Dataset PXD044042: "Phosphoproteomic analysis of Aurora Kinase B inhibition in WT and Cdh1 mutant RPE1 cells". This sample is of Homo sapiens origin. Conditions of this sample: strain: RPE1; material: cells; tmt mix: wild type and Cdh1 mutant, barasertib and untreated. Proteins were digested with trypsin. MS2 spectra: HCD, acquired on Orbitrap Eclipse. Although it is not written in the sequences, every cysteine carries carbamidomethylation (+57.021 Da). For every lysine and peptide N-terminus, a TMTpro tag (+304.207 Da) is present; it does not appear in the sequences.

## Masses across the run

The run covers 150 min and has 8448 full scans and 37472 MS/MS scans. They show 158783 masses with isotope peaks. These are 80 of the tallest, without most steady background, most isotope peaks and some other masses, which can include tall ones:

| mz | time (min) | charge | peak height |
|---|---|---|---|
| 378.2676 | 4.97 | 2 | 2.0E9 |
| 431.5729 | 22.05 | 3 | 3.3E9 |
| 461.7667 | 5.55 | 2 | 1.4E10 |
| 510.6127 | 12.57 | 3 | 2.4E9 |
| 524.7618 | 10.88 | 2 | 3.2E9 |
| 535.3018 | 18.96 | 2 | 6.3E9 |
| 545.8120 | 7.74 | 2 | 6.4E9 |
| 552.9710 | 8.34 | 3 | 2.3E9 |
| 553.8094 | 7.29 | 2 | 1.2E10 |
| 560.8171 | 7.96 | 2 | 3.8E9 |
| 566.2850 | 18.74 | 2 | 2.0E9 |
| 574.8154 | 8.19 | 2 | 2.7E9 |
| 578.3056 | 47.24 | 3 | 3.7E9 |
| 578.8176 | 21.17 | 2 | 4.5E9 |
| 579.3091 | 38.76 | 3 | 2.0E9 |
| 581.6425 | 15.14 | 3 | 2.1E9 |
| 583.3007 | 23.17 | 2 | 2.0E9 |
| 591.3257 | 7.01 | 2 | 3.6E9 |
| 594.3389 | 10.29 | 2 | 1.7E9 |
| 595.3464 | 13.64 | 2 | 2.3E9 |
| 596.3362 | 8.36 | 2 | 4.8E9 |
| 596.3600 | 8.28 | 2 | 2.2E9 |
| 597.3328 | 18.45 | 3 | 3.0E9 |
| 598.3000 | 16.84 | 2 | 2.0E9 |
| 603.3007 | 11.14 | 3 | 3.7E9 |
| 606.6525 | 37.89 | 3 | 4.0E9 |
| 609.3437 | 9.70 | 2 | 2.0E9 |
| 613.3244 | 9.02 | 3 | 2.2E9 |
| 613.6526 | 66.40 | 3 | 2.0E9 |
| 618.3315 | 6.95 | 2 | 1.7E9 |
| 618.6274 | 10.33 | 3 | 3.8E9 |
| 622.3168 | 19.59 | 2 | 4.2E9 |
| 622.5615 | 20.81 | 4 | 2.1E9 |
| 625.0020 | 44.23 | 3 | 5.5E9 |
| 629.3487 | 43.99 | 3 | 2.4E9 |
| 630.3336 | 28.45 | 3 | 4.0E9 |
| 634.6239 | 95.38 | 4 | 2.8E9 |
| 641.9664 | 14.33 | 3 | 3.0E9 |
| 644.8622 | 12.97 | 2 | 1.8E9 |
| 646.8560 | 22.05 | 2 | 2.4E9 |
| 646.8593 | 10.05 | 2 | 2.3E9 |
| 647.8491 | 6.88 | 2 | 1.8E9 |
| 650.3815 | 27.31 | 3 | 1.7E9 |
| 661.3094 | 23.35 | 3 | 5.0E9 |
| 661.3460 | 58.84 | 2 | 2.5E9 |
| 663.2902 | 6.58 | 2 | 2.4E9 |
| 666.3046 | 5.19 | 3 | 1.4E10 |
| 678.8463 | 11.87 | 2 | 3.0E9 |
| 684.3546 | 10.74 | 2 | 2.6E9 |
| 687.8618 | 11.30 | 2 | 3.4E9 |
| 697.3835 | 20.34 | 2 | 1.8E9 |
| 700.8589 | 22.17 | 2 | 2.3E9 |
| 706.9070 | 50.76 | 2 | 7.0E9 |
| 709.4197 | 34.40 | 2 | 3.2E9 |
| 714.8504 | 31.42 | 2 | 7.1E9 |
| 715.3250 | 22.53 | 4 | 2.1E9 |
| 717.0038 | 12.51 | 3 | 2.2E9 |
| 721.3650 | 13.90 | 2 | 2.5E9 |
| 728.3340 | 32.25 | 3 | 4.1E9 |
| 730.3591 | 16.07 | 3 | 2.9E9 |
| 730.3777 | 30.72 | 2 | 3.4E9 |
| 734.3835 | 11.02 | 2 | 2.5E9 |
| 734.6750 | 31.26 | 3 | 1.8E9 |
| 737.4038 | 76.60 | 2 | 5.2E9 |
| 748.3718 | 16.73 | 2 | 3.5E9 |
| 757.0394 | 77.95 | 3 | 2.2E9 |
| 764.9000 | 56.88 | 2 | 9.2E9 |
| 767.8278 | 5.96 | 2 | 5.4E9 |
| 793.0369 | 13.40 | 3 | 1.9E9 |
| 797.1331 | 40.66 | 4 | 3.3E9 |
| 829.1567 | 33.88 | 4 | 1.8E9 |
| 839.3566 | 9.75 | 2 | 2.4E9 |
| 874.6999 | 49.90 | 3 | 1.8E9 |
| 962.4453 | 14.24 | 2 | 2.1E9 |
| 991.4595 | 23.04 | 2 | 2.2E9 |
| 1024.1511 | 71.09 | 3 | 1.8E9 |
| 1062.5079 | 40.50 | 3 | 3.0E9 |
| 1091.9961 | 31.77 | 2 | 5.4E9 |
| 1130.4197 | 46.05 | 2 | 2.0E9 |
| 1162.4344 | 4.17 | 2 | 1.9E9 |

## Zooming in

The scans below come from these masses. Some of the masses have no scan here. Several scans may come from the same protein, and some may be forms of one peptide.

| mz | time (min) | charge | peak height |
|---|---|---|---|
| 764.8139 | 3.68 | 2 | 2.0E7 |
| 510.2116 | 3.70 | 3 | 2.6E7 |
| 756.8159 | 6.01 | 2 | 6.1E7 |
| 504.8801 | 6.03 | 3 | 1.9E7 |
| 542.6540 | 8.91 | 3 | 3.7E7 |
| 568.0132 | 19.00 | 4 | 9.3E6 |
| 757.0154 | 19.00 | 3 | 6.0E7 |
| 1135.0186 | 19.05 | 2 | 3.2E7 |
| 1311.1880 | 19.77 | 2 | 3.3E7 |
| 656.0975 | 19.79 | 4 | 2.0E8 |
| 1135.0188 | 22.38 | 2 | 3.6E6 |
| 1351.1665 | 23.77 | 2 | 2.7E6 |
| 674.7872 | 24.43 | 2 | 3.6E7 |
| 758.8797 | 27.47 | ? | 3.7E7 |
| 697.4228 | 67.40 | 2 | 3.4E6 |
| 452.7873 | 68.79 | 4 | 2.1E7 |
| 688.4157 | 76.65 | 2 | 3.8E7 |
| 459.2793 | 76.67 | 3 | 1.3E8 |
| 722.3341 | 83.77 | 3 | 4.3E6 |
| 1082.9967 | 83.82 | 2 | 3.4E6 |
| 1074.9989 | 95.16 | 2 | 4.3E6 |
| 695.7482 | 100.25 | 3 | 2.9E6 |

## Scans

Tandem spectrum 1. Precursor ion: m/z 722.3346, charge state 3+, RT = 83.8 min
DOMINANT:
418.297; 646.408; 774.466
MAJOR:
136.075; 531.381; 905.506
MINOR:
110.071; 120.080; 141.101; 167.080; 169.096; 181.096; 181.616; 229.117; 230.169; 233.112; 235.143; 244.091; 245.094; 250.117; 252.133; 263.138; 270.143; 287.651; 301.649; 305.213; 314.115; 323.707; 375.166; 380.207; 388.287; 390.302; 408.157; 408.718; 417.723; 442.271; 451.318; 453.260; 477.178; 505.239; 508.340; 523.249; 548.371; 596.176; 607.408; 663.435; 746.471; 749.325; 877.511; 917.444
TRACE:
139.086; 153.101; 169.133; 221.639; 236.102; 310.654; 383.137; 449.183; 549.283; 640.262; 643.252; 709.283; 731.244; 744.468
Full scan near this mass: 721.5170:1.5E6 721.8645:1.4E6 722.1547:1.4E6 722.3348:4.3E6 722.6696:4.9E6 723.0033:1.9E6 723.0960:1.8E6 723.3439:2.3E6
Fragment matches:
y2 +VD: 233.112
y5 +PM[+15.9949]Y: 640.262
b1 +I: 418.297
b2 +L: 531.381
b3 +D: 646.408
b4 +Q: 774.466
b5 +M: 905.506
y6-H2O: 709.283
a1: 390.302
a4: 746.471
a5: 877.511
PA-CO internal: 141.101
PA internal: 169.096
LD internal: 229.117
YV-CO internal: 235.143
DQ internal: 244.091
PM[+15.9949] internal: 245.094
YV internal: 263.138
PM[+15.9949]Y internal: 408.157
imm(Y): 136.075
tag ion: 305.213
What it could be:
1. ILDQMPAT[+79.9663]PSSPM[+15.9949]YVD	toss-up
2. ILDQMPATPSS[+79.9663]PM[+15.9949]YVD	toss-up
3. ILDQMPATPS[+79.9663]SPM[+15.9949]YVD	long shot
The site of the modification is ambiguous.
Protein: Dual specificity mitogen-activated protein kinase kinase 4 (MAP2K4, P45985)

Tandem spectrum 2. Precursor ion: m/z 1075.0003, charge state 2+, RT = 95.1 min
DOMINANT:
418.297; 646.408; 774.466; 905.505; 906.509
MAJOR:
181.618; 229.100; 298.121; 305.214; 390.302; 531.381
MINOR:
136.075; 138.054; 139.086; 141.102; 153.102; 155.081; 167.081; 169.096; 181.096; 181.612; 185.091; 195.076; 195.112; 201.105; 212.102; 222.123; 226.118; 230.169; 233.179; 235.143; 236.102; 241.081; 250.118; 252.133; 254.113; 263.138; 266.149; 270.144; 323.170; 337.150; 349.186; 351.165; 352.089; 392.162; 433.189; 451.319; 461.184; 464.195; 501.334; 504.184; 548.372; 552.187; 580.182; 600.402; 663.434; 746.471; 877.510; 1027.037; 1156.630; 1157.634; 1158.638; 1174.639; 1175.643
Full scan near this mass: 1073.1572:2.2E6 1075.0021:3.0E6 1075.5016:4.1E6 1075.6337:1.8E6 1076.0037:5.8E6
Fragment matches:
b1 +I: 418.297
b2 +L: 531.381
b3 +D: 646.408
b4 +Q: 774.466
b5 +M: 905.505
b8 +PAT: 1174.639
b8-H2O: 1156.630
a1: 390.302
a4: 746.471
a5: 877.510
PAT-H2O internal: 252.133
PAT internal: 270.144
PSS[+79.9663] internal: 352.089
PMY internal: 392.162
PSS[+79.9663]PM internal: 580.182
imm(Y): 136.075
tag ion: 305.214
b5 iso1: 906.509
b8-H2O iso1: 1157.634
b8-H2O iso2: 1158.638
What it could be:
1. ILDQMPATPSS[+79.9663]PMYVD	likely
2. ILDQMPATPS[+79.9663]SPMYVD	long shot
The site of the modification is ambiguous.
Protein: Dual specificity mitogen-activated protein kinase kinase 4 (MAP2K4, P45985)

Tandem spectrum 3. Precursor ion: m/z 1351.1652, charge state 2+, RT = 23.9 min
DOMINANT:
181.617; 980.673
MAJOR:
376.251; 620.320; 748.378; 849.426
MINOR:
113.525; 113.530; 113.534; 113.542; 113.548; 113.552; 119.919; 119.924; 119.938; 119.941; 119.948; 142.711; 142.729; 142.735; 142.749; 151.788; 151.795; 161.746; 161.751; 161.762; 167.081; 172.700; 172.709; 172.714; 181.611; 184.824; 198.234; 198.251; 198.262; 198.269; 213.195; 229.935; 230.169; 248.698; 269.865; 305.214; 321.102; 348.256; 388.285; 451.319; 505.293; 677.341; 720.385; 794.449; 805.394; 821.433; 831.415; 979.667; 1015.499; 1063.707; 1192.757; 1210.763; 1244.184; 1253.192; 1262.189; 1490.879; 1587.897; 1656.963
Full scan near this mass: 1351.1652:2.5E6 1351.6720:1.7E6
Fragment matches:
y1 +K: 451.319
y3 +PK: 980.673
b1 +A: 376.251
b2 +E: 505.293
b3 +D: 620.320
b4 +G: 677.341
b5 +A: 748.378
b6 +T: 849.426
y4-H3PO4: 1063.707
y5-H3PO4: 1192.757
y8-H3PO4: 1490.879
b6-H2O: 831.415
b8-H3PO4: 1015.499
a1: 348.256
a5: 720.385
a6: 821.433
tag ion: 305.214
What it could be:
1. AEDGATPS[+79.9663]PSNET[+79.9663]PKK	very likely
2. AEDGATPS[+79.9663]PS[+79.9663]NETPKK	long shot
The site of the modification is ambiguous.
Protein: Myristoylated alanine-rich C-kinase substrate (MARCKS, P29966)

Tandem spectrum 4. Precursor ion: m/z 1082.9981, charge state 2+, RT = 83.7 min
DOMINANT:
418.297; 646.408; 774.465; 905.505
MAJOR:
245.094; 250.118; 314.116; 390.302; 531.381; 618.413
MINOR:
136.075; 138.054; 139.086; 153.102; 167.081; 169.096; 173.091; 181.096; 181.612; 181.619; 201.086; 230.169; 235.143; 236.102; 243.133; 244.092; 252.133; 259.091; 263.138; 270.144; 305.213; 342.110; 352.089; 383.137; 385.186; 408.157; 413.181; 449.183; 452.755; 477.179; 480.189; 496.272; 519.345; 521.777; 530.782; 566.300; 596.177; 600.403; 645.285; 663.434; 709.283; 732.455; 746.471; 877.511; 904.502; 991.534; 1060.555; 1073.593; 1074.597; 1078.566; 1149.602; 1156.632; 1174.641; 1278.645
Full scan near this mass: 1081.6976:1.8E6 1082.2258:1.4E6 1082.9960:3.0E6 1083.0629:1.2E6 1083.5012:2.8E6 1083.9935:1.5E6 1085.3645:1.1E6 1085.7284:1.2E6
Fragment matches:
b1 +I: 418.297
b2 +L: 531.381
b3 +D: 646.408
b4 +Q: 774.465
b5 +M: 905.505
b7 +PA: 1073.593
b8 +T: 1174.641
y6-H3PO4: 709.283
b8-H2O: 1156.632
a1: 390.302
a3: 618.413
a4: 746.471
a5: 877.511
PA internal: 169.096
AT internal: 173.091
YV-CO internal: 235.143
DQ internal: 244.092
PM[+15.9949] internal: 245.094
PAT-H2O internal: 252.133
YV internal: 263.138
PAT internal: 270.144
PSS[+79.9663] internal: 352.089
PM[+15.9949]Y internal: 408.157
PSS[+79.9663]PM[+15.9949] internal: 596.177
imm(Y): 136.075
tag ion: 305.213
b7 iso1: 1074.597
What it could be:
1. ILDQMPATPSS[+79.9663]PM[+15.9949]YVD	very likely
Protein: Dual specificity mitogen-activated protein kinase kinase 4 (MAP2K4, P45985)

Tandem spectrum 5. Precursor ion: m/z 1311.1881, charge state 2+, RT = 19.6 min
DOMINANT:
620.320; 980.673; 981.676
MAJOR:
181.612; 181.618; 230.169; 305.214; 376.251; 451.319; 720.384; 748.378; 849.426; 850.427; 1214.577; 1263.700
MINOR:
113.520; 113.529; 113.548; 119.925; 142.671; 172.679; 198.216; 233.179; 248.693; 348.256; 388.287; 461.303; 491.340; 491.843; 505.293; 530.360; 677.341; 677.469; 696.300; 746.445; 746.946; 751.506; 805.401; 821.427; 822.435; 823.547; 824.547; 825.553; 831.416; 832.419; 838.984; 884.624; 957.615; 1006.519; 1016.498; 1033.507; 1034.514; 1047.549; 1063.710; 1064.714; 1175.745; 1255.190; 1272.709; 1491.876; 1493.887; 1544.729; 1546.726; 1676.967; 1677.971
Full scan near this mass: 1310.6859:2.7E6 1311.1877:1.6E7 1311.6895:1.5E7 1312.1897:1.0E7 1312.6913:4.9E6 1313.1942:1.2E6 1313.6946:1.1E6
Relative to scan 3, the neutral mass is about 79.95 Da lighter. The peaks in common include scan 3's b1, b2, b3, b4, b5, b6, y1 and y3.
Fragment matches:
y1 +K: 451.319
y3 +PK: 980.673
b1 +A: 376.251
b2 +E: 505.293
b3 +D: 620.320
b4 +G: 677.341
b5 +A: 748.378
b6 +T: 849.426
b8 +PS: 1033.507
y4-H3PO4: 1063.710
y5-H2O: 1272.709
b6-H2O: 831.416
a1: 348.256
a5: 720.384
a6: 821.427
tag ion: 305.214
y3 iso1: 981.676
y4-H3PO4 iso1: 1064.714
What it could be:
1. AEDGATPSPSNET[+79.9663]PKK	very likely
Protein: Myristoylated alanine-rich C-kinase substrate (MARCKS, P29966)

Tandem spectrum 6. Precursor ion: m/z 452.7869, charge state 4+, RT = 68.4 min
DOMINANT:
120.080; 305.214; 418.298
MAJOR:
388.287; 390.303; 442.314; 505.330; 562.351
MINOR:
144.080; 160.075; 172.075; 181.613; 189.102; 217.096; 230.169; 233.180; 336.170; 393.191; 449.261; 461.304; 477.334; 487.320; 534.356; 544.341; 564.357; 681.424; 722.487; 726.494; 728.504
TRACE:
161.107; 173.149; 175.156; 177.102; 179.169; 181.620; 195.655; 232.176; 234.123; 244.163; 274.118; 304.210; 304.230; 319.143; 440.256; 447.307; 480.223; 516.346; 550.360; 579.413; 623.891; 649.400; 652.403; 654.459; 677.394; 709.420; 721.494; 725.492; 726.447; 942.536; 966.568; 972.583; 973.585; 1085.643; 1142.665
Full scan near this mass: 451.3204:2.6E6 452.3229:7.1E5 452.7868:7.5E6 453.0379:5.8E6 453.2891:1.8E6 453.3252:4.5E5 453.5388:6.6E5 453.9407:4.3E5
Fragment matches:
y2²⁺ +KK: 442.314
y4²⁺ +S[-18.0106]F: 550.360
y5²⁺ +F: 623.891
y6²⁺ +G: 652.403
b1 +L: 418.298
b2 +S: 505.330
b3 +G: 562.351
b4 +F: 709.420
b2-H2O: 487.320
b3-H2O: 544.341
a1: 390.303
a2: 477.334
a3: 534.356
a4: 681.424
FS[-18.0106]-CO internal: 189.102
FS[-18.0106] internal: 217.096
GFS[-18.0106] internal: 274.118
S[-18.0106]FK internal: 649.400
imm(F): 120.080
tag ion: 305.214
What it could be:
1. LSGFS[-18.0106]FKK	very likely
Protein: Myristoylated alanine-rich C-kinase substrate (MARCKS, P29966)

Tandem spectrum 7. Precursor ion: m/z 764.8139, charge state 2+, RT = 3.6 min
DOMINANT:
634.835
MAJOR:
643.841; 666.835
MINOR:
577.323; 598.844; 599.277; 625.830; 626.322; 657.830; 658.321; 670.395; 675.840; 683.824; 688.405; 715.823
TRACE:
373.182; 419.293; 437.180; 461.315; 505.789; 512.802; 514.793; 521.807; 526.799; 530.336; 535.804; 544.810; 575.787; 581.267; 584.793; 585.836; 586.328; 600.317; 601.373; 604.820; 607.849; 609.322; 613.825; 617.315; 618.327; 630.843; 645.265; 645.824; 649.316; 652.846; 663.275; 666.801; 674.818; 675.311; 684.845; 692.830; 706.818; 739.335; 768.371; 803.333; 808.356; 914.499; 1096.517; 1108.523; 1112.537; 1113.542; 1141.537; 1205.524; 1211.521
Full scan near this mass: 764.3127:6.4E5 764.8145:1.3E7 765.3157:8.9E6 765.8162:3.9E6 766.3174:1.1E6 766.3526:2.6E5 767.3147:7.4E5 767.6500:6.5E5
Fragment matches:
y3 +RM[+15.9949]D: 437.180
y5 +PE: 663.275
b1 +R: 461.315
y3-CH4SO: 373.182
y5-CH4SO: 599.277
y5-H2O: 645.265
y7-H3PO4: 803.333
b2-H3PO4: 530.336
b3-H3PO4: 601.373
b4-H3PO4: 768.371
b7-H3PO4²⁺: 575.787
b8-H3PO4²⁺: 649.316
a2: 600.317
parent-H3PO4²⁺: 715.823
What it could be:
1. RS[+79.9663]AS[+79.9663]PERM[+15.9949]D	very likely
Protein: Serine/arginine-rich splicing factor 7 (SRSF7, Q16629)

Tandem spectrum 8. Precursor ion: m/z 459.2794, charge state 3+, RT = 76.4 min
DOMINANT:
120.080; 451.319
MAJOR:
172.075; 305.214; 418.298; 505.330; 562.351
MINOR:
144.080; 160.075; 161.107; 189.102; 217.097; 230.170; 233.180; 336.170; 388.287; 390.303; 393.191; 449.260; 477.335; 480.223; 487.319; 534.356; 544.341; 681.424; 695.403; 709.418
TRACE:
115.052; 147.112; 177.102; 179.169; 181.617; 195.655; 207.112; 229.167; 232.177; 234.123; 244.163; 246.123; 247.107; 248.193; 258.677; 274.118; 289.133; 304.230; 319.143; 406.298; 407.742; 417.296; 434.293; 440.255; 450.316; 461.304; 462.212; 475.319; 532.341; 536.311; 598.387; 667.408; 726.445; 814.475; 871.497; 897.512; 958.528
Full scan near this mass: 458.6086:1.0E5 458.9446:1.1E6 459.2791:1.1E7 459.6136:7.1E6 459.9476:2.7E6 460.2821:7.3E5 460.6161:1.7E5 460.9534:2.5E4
Against scan 6, this peptide measures about 432.30 Da lighter. Shared peaks include scan 6's b1, b2, b3 and b4. Shifted by that mass, divided by the ion's charge: scan 6's y5²⁺ to 407.742 (y4²⁺ here).
Fragment matches:
y1 +K: 451.319
y2 +F: 598.387
y3 +S[-18.0106]: 667.408
y4 +F: 814.475
y4²⁺: 407.742
y5 +G: 871.497
y6 +S: 958.528
b1 +L: 418.298
b2 +S: 505.330
b3 +G: 562.351
b4 +F: 709.418
y1-NH3: 434.293
b2-H2O: 487.319
b3-H2O: 544.341
a1: 390.303
a2: 477.335
a3: 534.356
a4: 681.424
FS[-18.0106]-CO internal: 189.102
FS[-18.0106] internal: 217.097
GFS[-18.0106] internal: 274.118
imm(F): 120.080
tag ion: 305.214
What it could be:
1. LSGFS[-18.0106]FK	very likely
Protein: Myristoylated alanine-rich C-kinase substrate (MARCKS, P29966)

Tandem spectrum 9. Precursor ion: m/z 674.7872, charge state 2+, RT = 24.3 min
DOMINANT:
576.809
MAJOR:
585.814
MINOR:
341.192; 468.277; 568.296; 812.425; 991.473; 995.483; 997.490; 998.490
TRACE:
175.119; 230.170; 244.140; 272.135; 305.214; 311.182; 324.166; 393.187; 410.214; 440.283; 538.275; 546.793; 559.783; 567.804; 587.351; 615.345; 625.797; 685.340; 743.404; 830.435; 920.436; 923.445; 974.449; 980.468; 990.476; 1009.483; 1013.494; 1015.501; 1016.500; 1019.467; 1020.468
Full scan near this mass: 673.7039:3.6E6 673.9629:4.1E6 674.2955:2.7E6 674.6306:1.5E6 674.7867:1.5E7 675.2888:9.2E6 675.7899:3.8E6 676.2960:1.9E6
Fragment matches:
y1 +R: 175.119
b1 +Y: 468.277
b2 +F: 615.345
b3 +Q: 743.404
y2-H3PO4: 244.140
y3-H3PO4: 341.192
b4-H3PO4: 812.425
a1: 440.283
a2: 587.351
parent-H3PO4²⁺: 625.797
tag ion: 305.214
What it could be:
1. YFQS[+79.9663]PS[+79.9663]R	near certain
Protein: Serine/arginine-rich splicing factor 7 (SRSF7, Q16629)

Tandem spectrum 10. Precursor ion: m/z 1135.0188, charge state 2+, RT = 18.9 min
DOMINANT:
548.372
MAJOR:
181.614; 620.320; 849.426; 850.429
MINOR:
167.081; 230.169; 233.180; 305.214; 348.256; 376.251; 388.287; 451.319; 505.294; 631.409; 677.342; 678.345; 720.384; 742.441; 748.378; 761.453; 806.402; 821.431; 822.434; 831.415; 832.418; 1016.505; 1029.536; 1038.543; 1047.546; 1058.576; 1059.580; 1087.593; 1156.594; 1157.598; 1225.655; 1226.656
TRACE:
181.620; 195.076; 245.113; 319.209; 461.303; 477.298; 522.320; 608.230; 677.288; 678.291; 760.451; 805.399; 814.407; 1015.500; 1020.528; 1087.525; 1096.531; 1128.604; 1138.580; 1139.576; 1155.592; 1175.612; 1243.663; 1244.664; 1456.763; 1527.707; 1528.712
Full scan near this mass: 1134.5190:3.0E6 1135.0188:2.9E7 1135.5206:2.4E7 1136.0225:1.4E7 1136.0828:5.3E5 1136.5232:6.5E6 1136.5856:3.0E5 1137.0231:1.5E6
Against scan 5, the neutral mass is about 352.34 Da lighter. Recurring here: that scan's b1, b2, b3, b4, b5, b6 and y1.
Fragment matches:
y1 +K: 451.319
y2 +P: 548.372
b1 +A: 376.251
b2 +E: 505.294
b3 +D: 620.320
b4 +G: 677.342
b5 +A: 748.378
b6 +T: 849.426
y3-H3PO4: 631.409
y4-H3PO4: 760.451
y7-H3PO4: 1058.576
b6-H2O: 831.415
b8-H3PO4: 1015.500
a1: 348.256
a2: 477.298
a5: 720.384
a6: 821.431
tag ion: 305.214
What it could be:
1. AEDGATPS[+79.9663]PSNET[+79.9663]PK	very likely
Protein: Myristoylated alanine-rich C-kinase substrate (MARCKS, P29966)

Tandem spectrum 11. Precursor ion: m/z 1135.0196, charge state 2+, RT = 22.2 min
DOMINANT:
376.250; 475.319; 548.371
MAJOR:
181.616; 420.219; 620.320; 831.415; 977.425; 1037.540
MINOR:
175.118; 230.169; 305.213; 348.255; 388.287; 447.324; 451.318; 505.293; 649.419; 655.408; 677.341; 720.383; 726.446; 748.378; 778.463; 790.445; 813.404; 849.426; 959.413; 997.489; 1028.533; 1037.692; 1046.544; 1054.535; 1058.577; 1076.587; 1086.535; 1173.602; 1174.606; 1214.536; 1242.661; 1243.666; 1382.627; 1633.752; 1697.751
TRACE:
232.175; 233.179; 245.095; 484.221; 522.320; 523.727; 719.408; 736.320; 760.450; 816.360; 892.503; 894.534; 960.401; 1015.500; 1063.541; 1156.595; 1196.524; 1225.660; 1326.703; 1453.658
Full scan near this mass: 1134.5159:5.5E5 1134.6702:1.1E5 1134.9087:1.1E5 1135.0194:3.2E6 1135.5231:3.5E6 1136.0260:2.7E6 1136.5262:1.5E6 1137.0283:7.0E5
Same precursor as scan 10, but 3 min later. A modification may sit on another residue here, which would move the fragments between the two sites. Shared peaks include that scan's b1, b2, b3, b4, b5, y1 and y2.
Fragment matches:
y1 +K: 451.318
y2 +P: 548.371
y3 +T: 649.419
y4 +E: 778.463
y5 +N: 892.503
y7 +PS: 1076.587
b1 +A: 376.250
b2 +E: 505.293
b3 +D: 620.320
b4 +G: 677.341
b5 +A: 748.378
y4-H2O: 760.450
y7-H2O: 1058.577
y9-H3PO4: 1242.661
y12-H2O²⁺: 816.360
b6-H3PO4: 831.415
a1: 348.255
a5: 720.383
tag ion: 305.213
What it could be:
1. AEDGAT[+79.9663]PS[+79.9663]PSNETPK	likely
2. AEDGAT[+79.9663]PSPS[+79.9663]NETPK	long shot
3. AEDGATPS[+79.9663]PS[+79.9663]NETPK	long shot
The site of the modification is ambiguous.
Protein: Myristoylated alanine-rich C-kinase substrate (MARCKS, P29966)

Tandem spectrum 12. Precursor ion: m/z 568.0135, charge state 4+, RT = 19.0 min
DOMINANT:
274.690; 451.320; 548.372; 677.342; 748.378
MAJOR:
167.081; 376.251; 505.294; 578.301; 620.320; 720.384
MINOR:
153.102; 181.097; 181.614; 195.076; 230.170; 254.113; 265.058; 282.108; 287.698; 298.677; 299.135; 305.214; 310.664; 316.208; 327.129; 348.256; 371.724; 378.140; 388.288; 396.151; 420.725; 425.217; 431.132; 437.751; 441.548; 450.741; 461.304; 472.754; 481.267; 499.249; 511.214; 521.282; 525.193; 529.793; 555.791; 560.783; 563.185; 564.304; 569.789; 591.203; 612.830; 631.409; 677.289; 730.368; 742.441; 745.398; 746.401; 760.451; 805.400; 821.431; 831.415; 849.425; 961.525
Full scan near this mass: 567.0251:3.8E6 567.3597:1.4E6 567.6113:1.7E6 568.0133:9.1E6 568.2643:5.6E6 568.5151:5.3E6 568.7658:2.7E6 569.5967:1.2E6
The same neutral mass as scan 10, at another charge and at about the same time. Recurring here: that scan's b1, b2, b3, b4, b5, b6, y1 and y2.
Fragment matches:
y1 +K: 451.320
y2 +P: 548.372
y2²⁺: 274.690
b1 +A: 376.251
b2 +E: 505.294
b3 +D: 620.320
b4 +G: 677.342
b5 +A: 748.378
b6 +T: 849.425
y3-H3PO4: 631.409
y3-H3PO4²⁺: 316.208
y4-H3PO4: 760.451
y5-H3PO4²⁺: 437.751
y6-H3PO4: 961.525
y6-H3PO4²⁺: 481.267
y7-H3PO4²⁺: 529.793
b5-H2O: 730.368
b6-H2O: 831.415
a1: 348.256
a5: 720.384
a6: 821.431
PS[+79.9663] internal: 265.058
PSN internal: 299.135
PS[+79.9663]PSN internal: 563.185
tag ion: 305.214
What it could be:
1. AEDGATPS[+79.9663]PSNET[+79.9663]PK	near certain
Protein: Myristoylated alanine-rich C-kinase substrate (MARCKS, P29966)

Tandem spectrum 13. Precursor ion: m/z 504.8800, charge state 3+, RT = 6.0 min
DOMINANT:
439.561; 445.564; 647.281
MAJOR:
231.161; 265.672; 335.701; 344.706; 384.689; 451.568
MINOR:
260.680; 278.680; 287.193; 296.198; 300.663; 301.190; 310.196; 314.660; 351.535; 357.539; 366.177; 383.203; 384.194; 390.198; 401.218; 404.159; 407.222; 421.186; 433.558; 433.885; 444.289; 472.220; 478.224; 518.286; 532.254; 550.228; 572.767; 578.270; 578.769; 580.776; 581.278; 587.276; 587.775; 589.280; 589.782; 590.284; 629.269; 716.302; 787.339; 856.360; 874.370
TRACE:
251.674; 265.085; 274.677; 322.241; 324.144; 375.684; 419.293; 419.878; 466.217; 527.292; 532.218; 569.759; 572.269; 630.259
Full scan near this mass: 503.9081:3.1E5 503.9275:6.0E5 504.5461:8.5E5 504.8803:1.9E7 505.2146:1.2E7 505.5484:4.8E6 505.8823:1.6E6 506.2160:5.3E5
Fragment matches:
y2 +MD: 265.085
y3 +R: 421.186
y4 +E: 550.228
y5 +P: 647.281
y5²⁺: 324.144
b1²⁺ +R: 231.161
b2²⁺ +S[+79.9663]: 314.660
y3-NH3: 404.159
y4-H2O: 532.218
y5-H2O: 629.269
y5-NH3: 630.259
y6-H3PO4: 716.302
y7-H3PO4: 787.339
b2-H3PO4²⁺: 265.672
b3-H3PO4²⁺: 301.190
b4-H3PO4²⁺: 384.689
parent-H3PO4³⁺: 472.220
PER internal: 383.203
What it could be:
1. RS[+79.9663]AS[+79.9663]PERMD	near certain
Protein: Serine/arginine-rich splicing factor 7 (SRSF7, Q16629)

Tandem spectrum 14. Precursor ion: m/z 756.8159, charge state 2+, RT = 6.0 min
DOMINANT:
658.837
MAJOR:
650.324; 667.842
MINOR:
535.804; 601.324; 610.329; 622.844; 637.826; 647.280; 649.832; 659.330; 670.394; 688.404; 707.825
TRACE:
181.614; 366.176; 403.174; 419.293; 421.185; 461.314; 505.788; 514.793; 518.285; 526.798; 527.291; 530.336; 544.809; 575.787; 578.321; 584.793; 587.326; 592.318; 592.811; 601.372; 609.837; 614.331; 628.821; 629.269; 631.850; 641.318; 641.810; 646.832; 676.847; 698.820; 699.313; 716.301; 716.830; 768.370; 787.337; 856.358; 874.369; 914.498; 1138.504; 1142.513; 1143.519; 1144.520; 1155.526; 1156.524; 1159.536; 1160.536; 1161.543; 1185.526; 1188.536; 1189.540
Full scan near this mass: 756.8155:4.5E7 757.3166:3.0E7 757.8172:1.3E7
Relative to scan 7, this peptide measures about 16.00 Da lighter. Shared peaks include that scan's b1. Shifted by that mass: scan 7's y3 to 421.185, y5 to 647.280.
Fragment matches:
y3 +RMD: 421.185
y5 +PE: 647.280
b1 +R: 461.314
y3-H2O: 403.174
y5-H2O: 629.269
y6-H3PO4: 716.301
y7-H3PO4: 787.337
b2-H3PO4: 530.336
b3-H3PO4: 601.372
b4-H3PO4: 768.370
b7-H3PO4²⁺: 575.787
b8-H3PO4²⁺: 641.318
parent-H3PO4²⁺: 707.825
What it could be:
1. RS[+79.9663]AS[+79.9663]PERMD	very likely
Protein: Serine/arginine-rich splicing factor 7 (SRSF7, Q16629)

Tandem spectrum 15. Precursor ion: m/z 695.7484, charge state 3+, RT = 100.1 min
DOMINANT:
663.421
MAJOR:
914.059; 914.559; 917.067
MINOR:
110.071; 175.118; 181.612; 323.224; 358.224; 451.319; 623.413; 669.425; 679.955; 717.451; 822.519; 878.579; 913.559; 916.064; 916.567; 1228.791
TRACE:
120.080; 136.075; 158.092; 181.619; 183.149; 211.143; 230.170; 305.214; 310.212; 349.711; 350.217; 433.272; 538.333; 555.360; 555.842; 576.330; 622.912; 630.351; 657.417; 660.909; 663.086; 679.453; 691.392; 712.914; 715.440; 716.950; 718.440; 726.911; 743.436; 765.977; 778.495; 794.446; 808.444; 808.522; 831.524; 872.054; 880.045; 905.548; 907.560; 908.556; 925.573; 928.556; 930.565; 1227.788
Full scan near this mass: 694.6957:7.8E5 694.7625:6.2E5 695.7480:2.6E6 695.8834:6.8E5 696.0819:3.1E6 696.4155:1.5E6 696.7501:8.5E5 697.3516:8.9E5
Fragment matches:
y1 +R: 175.118
y5: 555.360
y8 +PII: 878.579
y11²⁺ +PLR: 622.912
y12²⁺ +L: 679.453
b1 +Q: 433.272
y1-NH3: 158.092
y5-NH3: 538.333
y11-NH3: 1227.788
b3-H3PO4: 630.351
b4-H3PO4: 743.436
b10-H3PO4²⁺: 716.950
parent-H3PO4³⁺: 663.086
tag ion: 305.214
b10-H3PO4²⁺ iso1: 717.451
What it could be:
1. QQS[+79.9663]LPLRPIIPLVAR	very likely
Protein: TBC1 domain family member 22B (TBC1D22B, Q9NU19)

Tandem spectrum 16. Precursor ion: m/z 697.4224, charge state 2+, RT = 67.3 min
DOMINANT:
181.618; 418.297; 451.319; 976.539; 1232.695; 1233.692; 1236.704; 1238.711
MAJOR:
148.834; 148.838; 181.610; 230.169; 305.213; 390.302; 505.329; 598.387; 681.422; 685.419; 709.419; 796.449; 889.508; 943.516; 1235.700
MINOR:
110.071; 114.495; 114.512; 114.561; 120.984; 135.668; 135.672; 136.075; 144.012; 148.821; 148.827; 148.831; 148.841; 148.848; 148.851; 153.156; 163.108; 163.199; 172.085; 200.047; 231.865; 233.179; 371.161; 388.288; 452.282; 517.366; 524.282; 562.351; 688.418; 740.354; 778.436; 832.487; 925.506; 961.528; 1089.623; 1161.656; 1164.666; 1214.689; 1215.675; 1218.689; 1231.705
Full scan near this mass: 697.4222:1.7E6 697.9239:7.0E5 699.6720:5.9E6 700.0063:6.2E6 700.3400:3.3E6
Against scan 8, this peptide measures about 18.01 Da heavier. Recurring here: scan 8's b1, b2, b3, b4, y1 and y2. Shifted by that mass: scan 8's y3 to 685.419, y4 to 832.487, y5 to 889.508, y6 to 976.539.
Fragment matches:
y1 +K: 451.319
y2 +F: 598.387
y3 +S: 685.419
y4 +F: 832.487
y5 +G: 889.508
y6 +S: 976.539
b1 +L: 418.297
b2 +S: 505.329
b3 +G: 562.351
b4 +F: 709.419
b5 +S: 796.449
b6 +F: 943.516
b5-H2O: 778.436
b6-H2O: 925.506
a1: 390.302
a4: 681.422
parent-H2O²⁺: 688.418
tag ion: 305.213
What it could be:
1. LSGFSFK	near certain
Protein: Myristoylated alanine-rich C-kinase substrate (MARCKS, P29966)

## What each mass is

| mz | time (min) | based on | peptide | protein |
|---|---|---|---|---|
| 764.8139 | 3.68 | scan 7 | RS[+79.9663]AS[+79.9663]PERM[+15.9949]D | SRSF7 |
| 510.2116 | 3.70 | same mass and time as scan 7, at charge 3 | RS[+79.9663]AS[+79.9663]PERM[+15.9949]D | SRSF7 |
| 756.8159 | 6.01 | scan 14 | RS[+79.9663]AS[+79.9663]PERMD | SRSF7 |
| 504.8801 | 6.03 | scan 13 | RS[+79.9663]AS[+79.9663]PERMD | SRSF7 |
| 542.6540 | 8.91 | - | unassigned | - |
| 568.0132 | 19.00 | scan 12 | AEDGATPS[+79.9663]PSNET[+79.9663]PK | MARCKS |
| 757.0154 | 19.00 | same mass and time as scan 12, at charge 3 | AEDGATPS[+79.9663]PSNET[+79.9663]PK | MARCKS |
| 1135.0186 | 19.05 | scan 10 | AEDGATPS[+79.9663]PSNET[+79.9663]PK | MARCKS |
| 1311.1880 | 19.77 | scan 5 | AEDGATPSPSNET[+79.9663]PKK | MARCKS |
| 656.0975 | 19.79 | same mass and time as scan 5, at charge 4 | AEDGATPSPSNET[+79.9663]PKK | MARCKS |
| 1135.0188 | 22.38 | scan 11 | AEDGAT[+79.9663]PS[+79.9663]PSNETPK (site uncertain) | MARCKS |
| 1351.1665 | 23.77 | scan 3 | AEDGATPS[+79.9663]PSNET[+79.9663]PKK (site uncertain) | MARCKS |
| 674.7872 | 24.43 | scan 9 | YFQS[+79.9663]PS[+79.9663]R | SRSF7 |
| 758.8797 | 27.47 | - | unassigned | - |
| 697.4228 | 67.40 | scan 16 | LSGFSFK | MARCKS |
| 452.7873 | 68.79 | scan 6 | LSGFS[-18.0106]FKK | MARCKS |
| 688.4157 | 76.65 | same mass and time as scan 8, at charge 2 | LSGFS[-18.0106]FK | MARCKS |
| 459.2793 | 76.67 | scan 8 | LSGFS[-18.0106]FK | MARCKS |
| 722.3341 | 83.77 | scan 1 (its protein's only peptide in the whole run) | ILDQMPAT[+79.9663]PSSPM[+15.9949]YVD (site uncertain) | MAP2K4 (rests on one peptide) |
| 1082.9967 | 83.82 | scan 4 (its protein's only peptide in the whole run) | ILDQMPATPSS[+79.9663]PM[+15.9949]YVD | MAP2K4 (rests on one peptide) |
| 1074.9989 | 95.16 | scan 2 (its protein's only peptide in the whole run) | ILDQMPATPSS[+79.9663]PMYVD (site uncertain) | MAP2K4 (rests on one peptide) |
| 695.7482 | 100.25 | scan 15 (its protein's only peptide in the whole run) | QQS[+79.9663]LPLRPIIPLVAR | TBC1D22B (rests on one peptide) |

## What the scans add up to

- Scans 3, 5, 6, 8, 10, 11, 12 and 16: 4 peptides of Myristoylated alanine-rich C-kinase substrate (MARCKS, P29966). These scans cover residues 138-153 and 166-173 of its 332 residues.
- Scans 7, 9, 13 and 14: 2 peptides of Serine/arginine-rich splicing factor 7 (SRSF7, Q16629). These scans cover residues 189-195 and 230-238 of its 238 residues.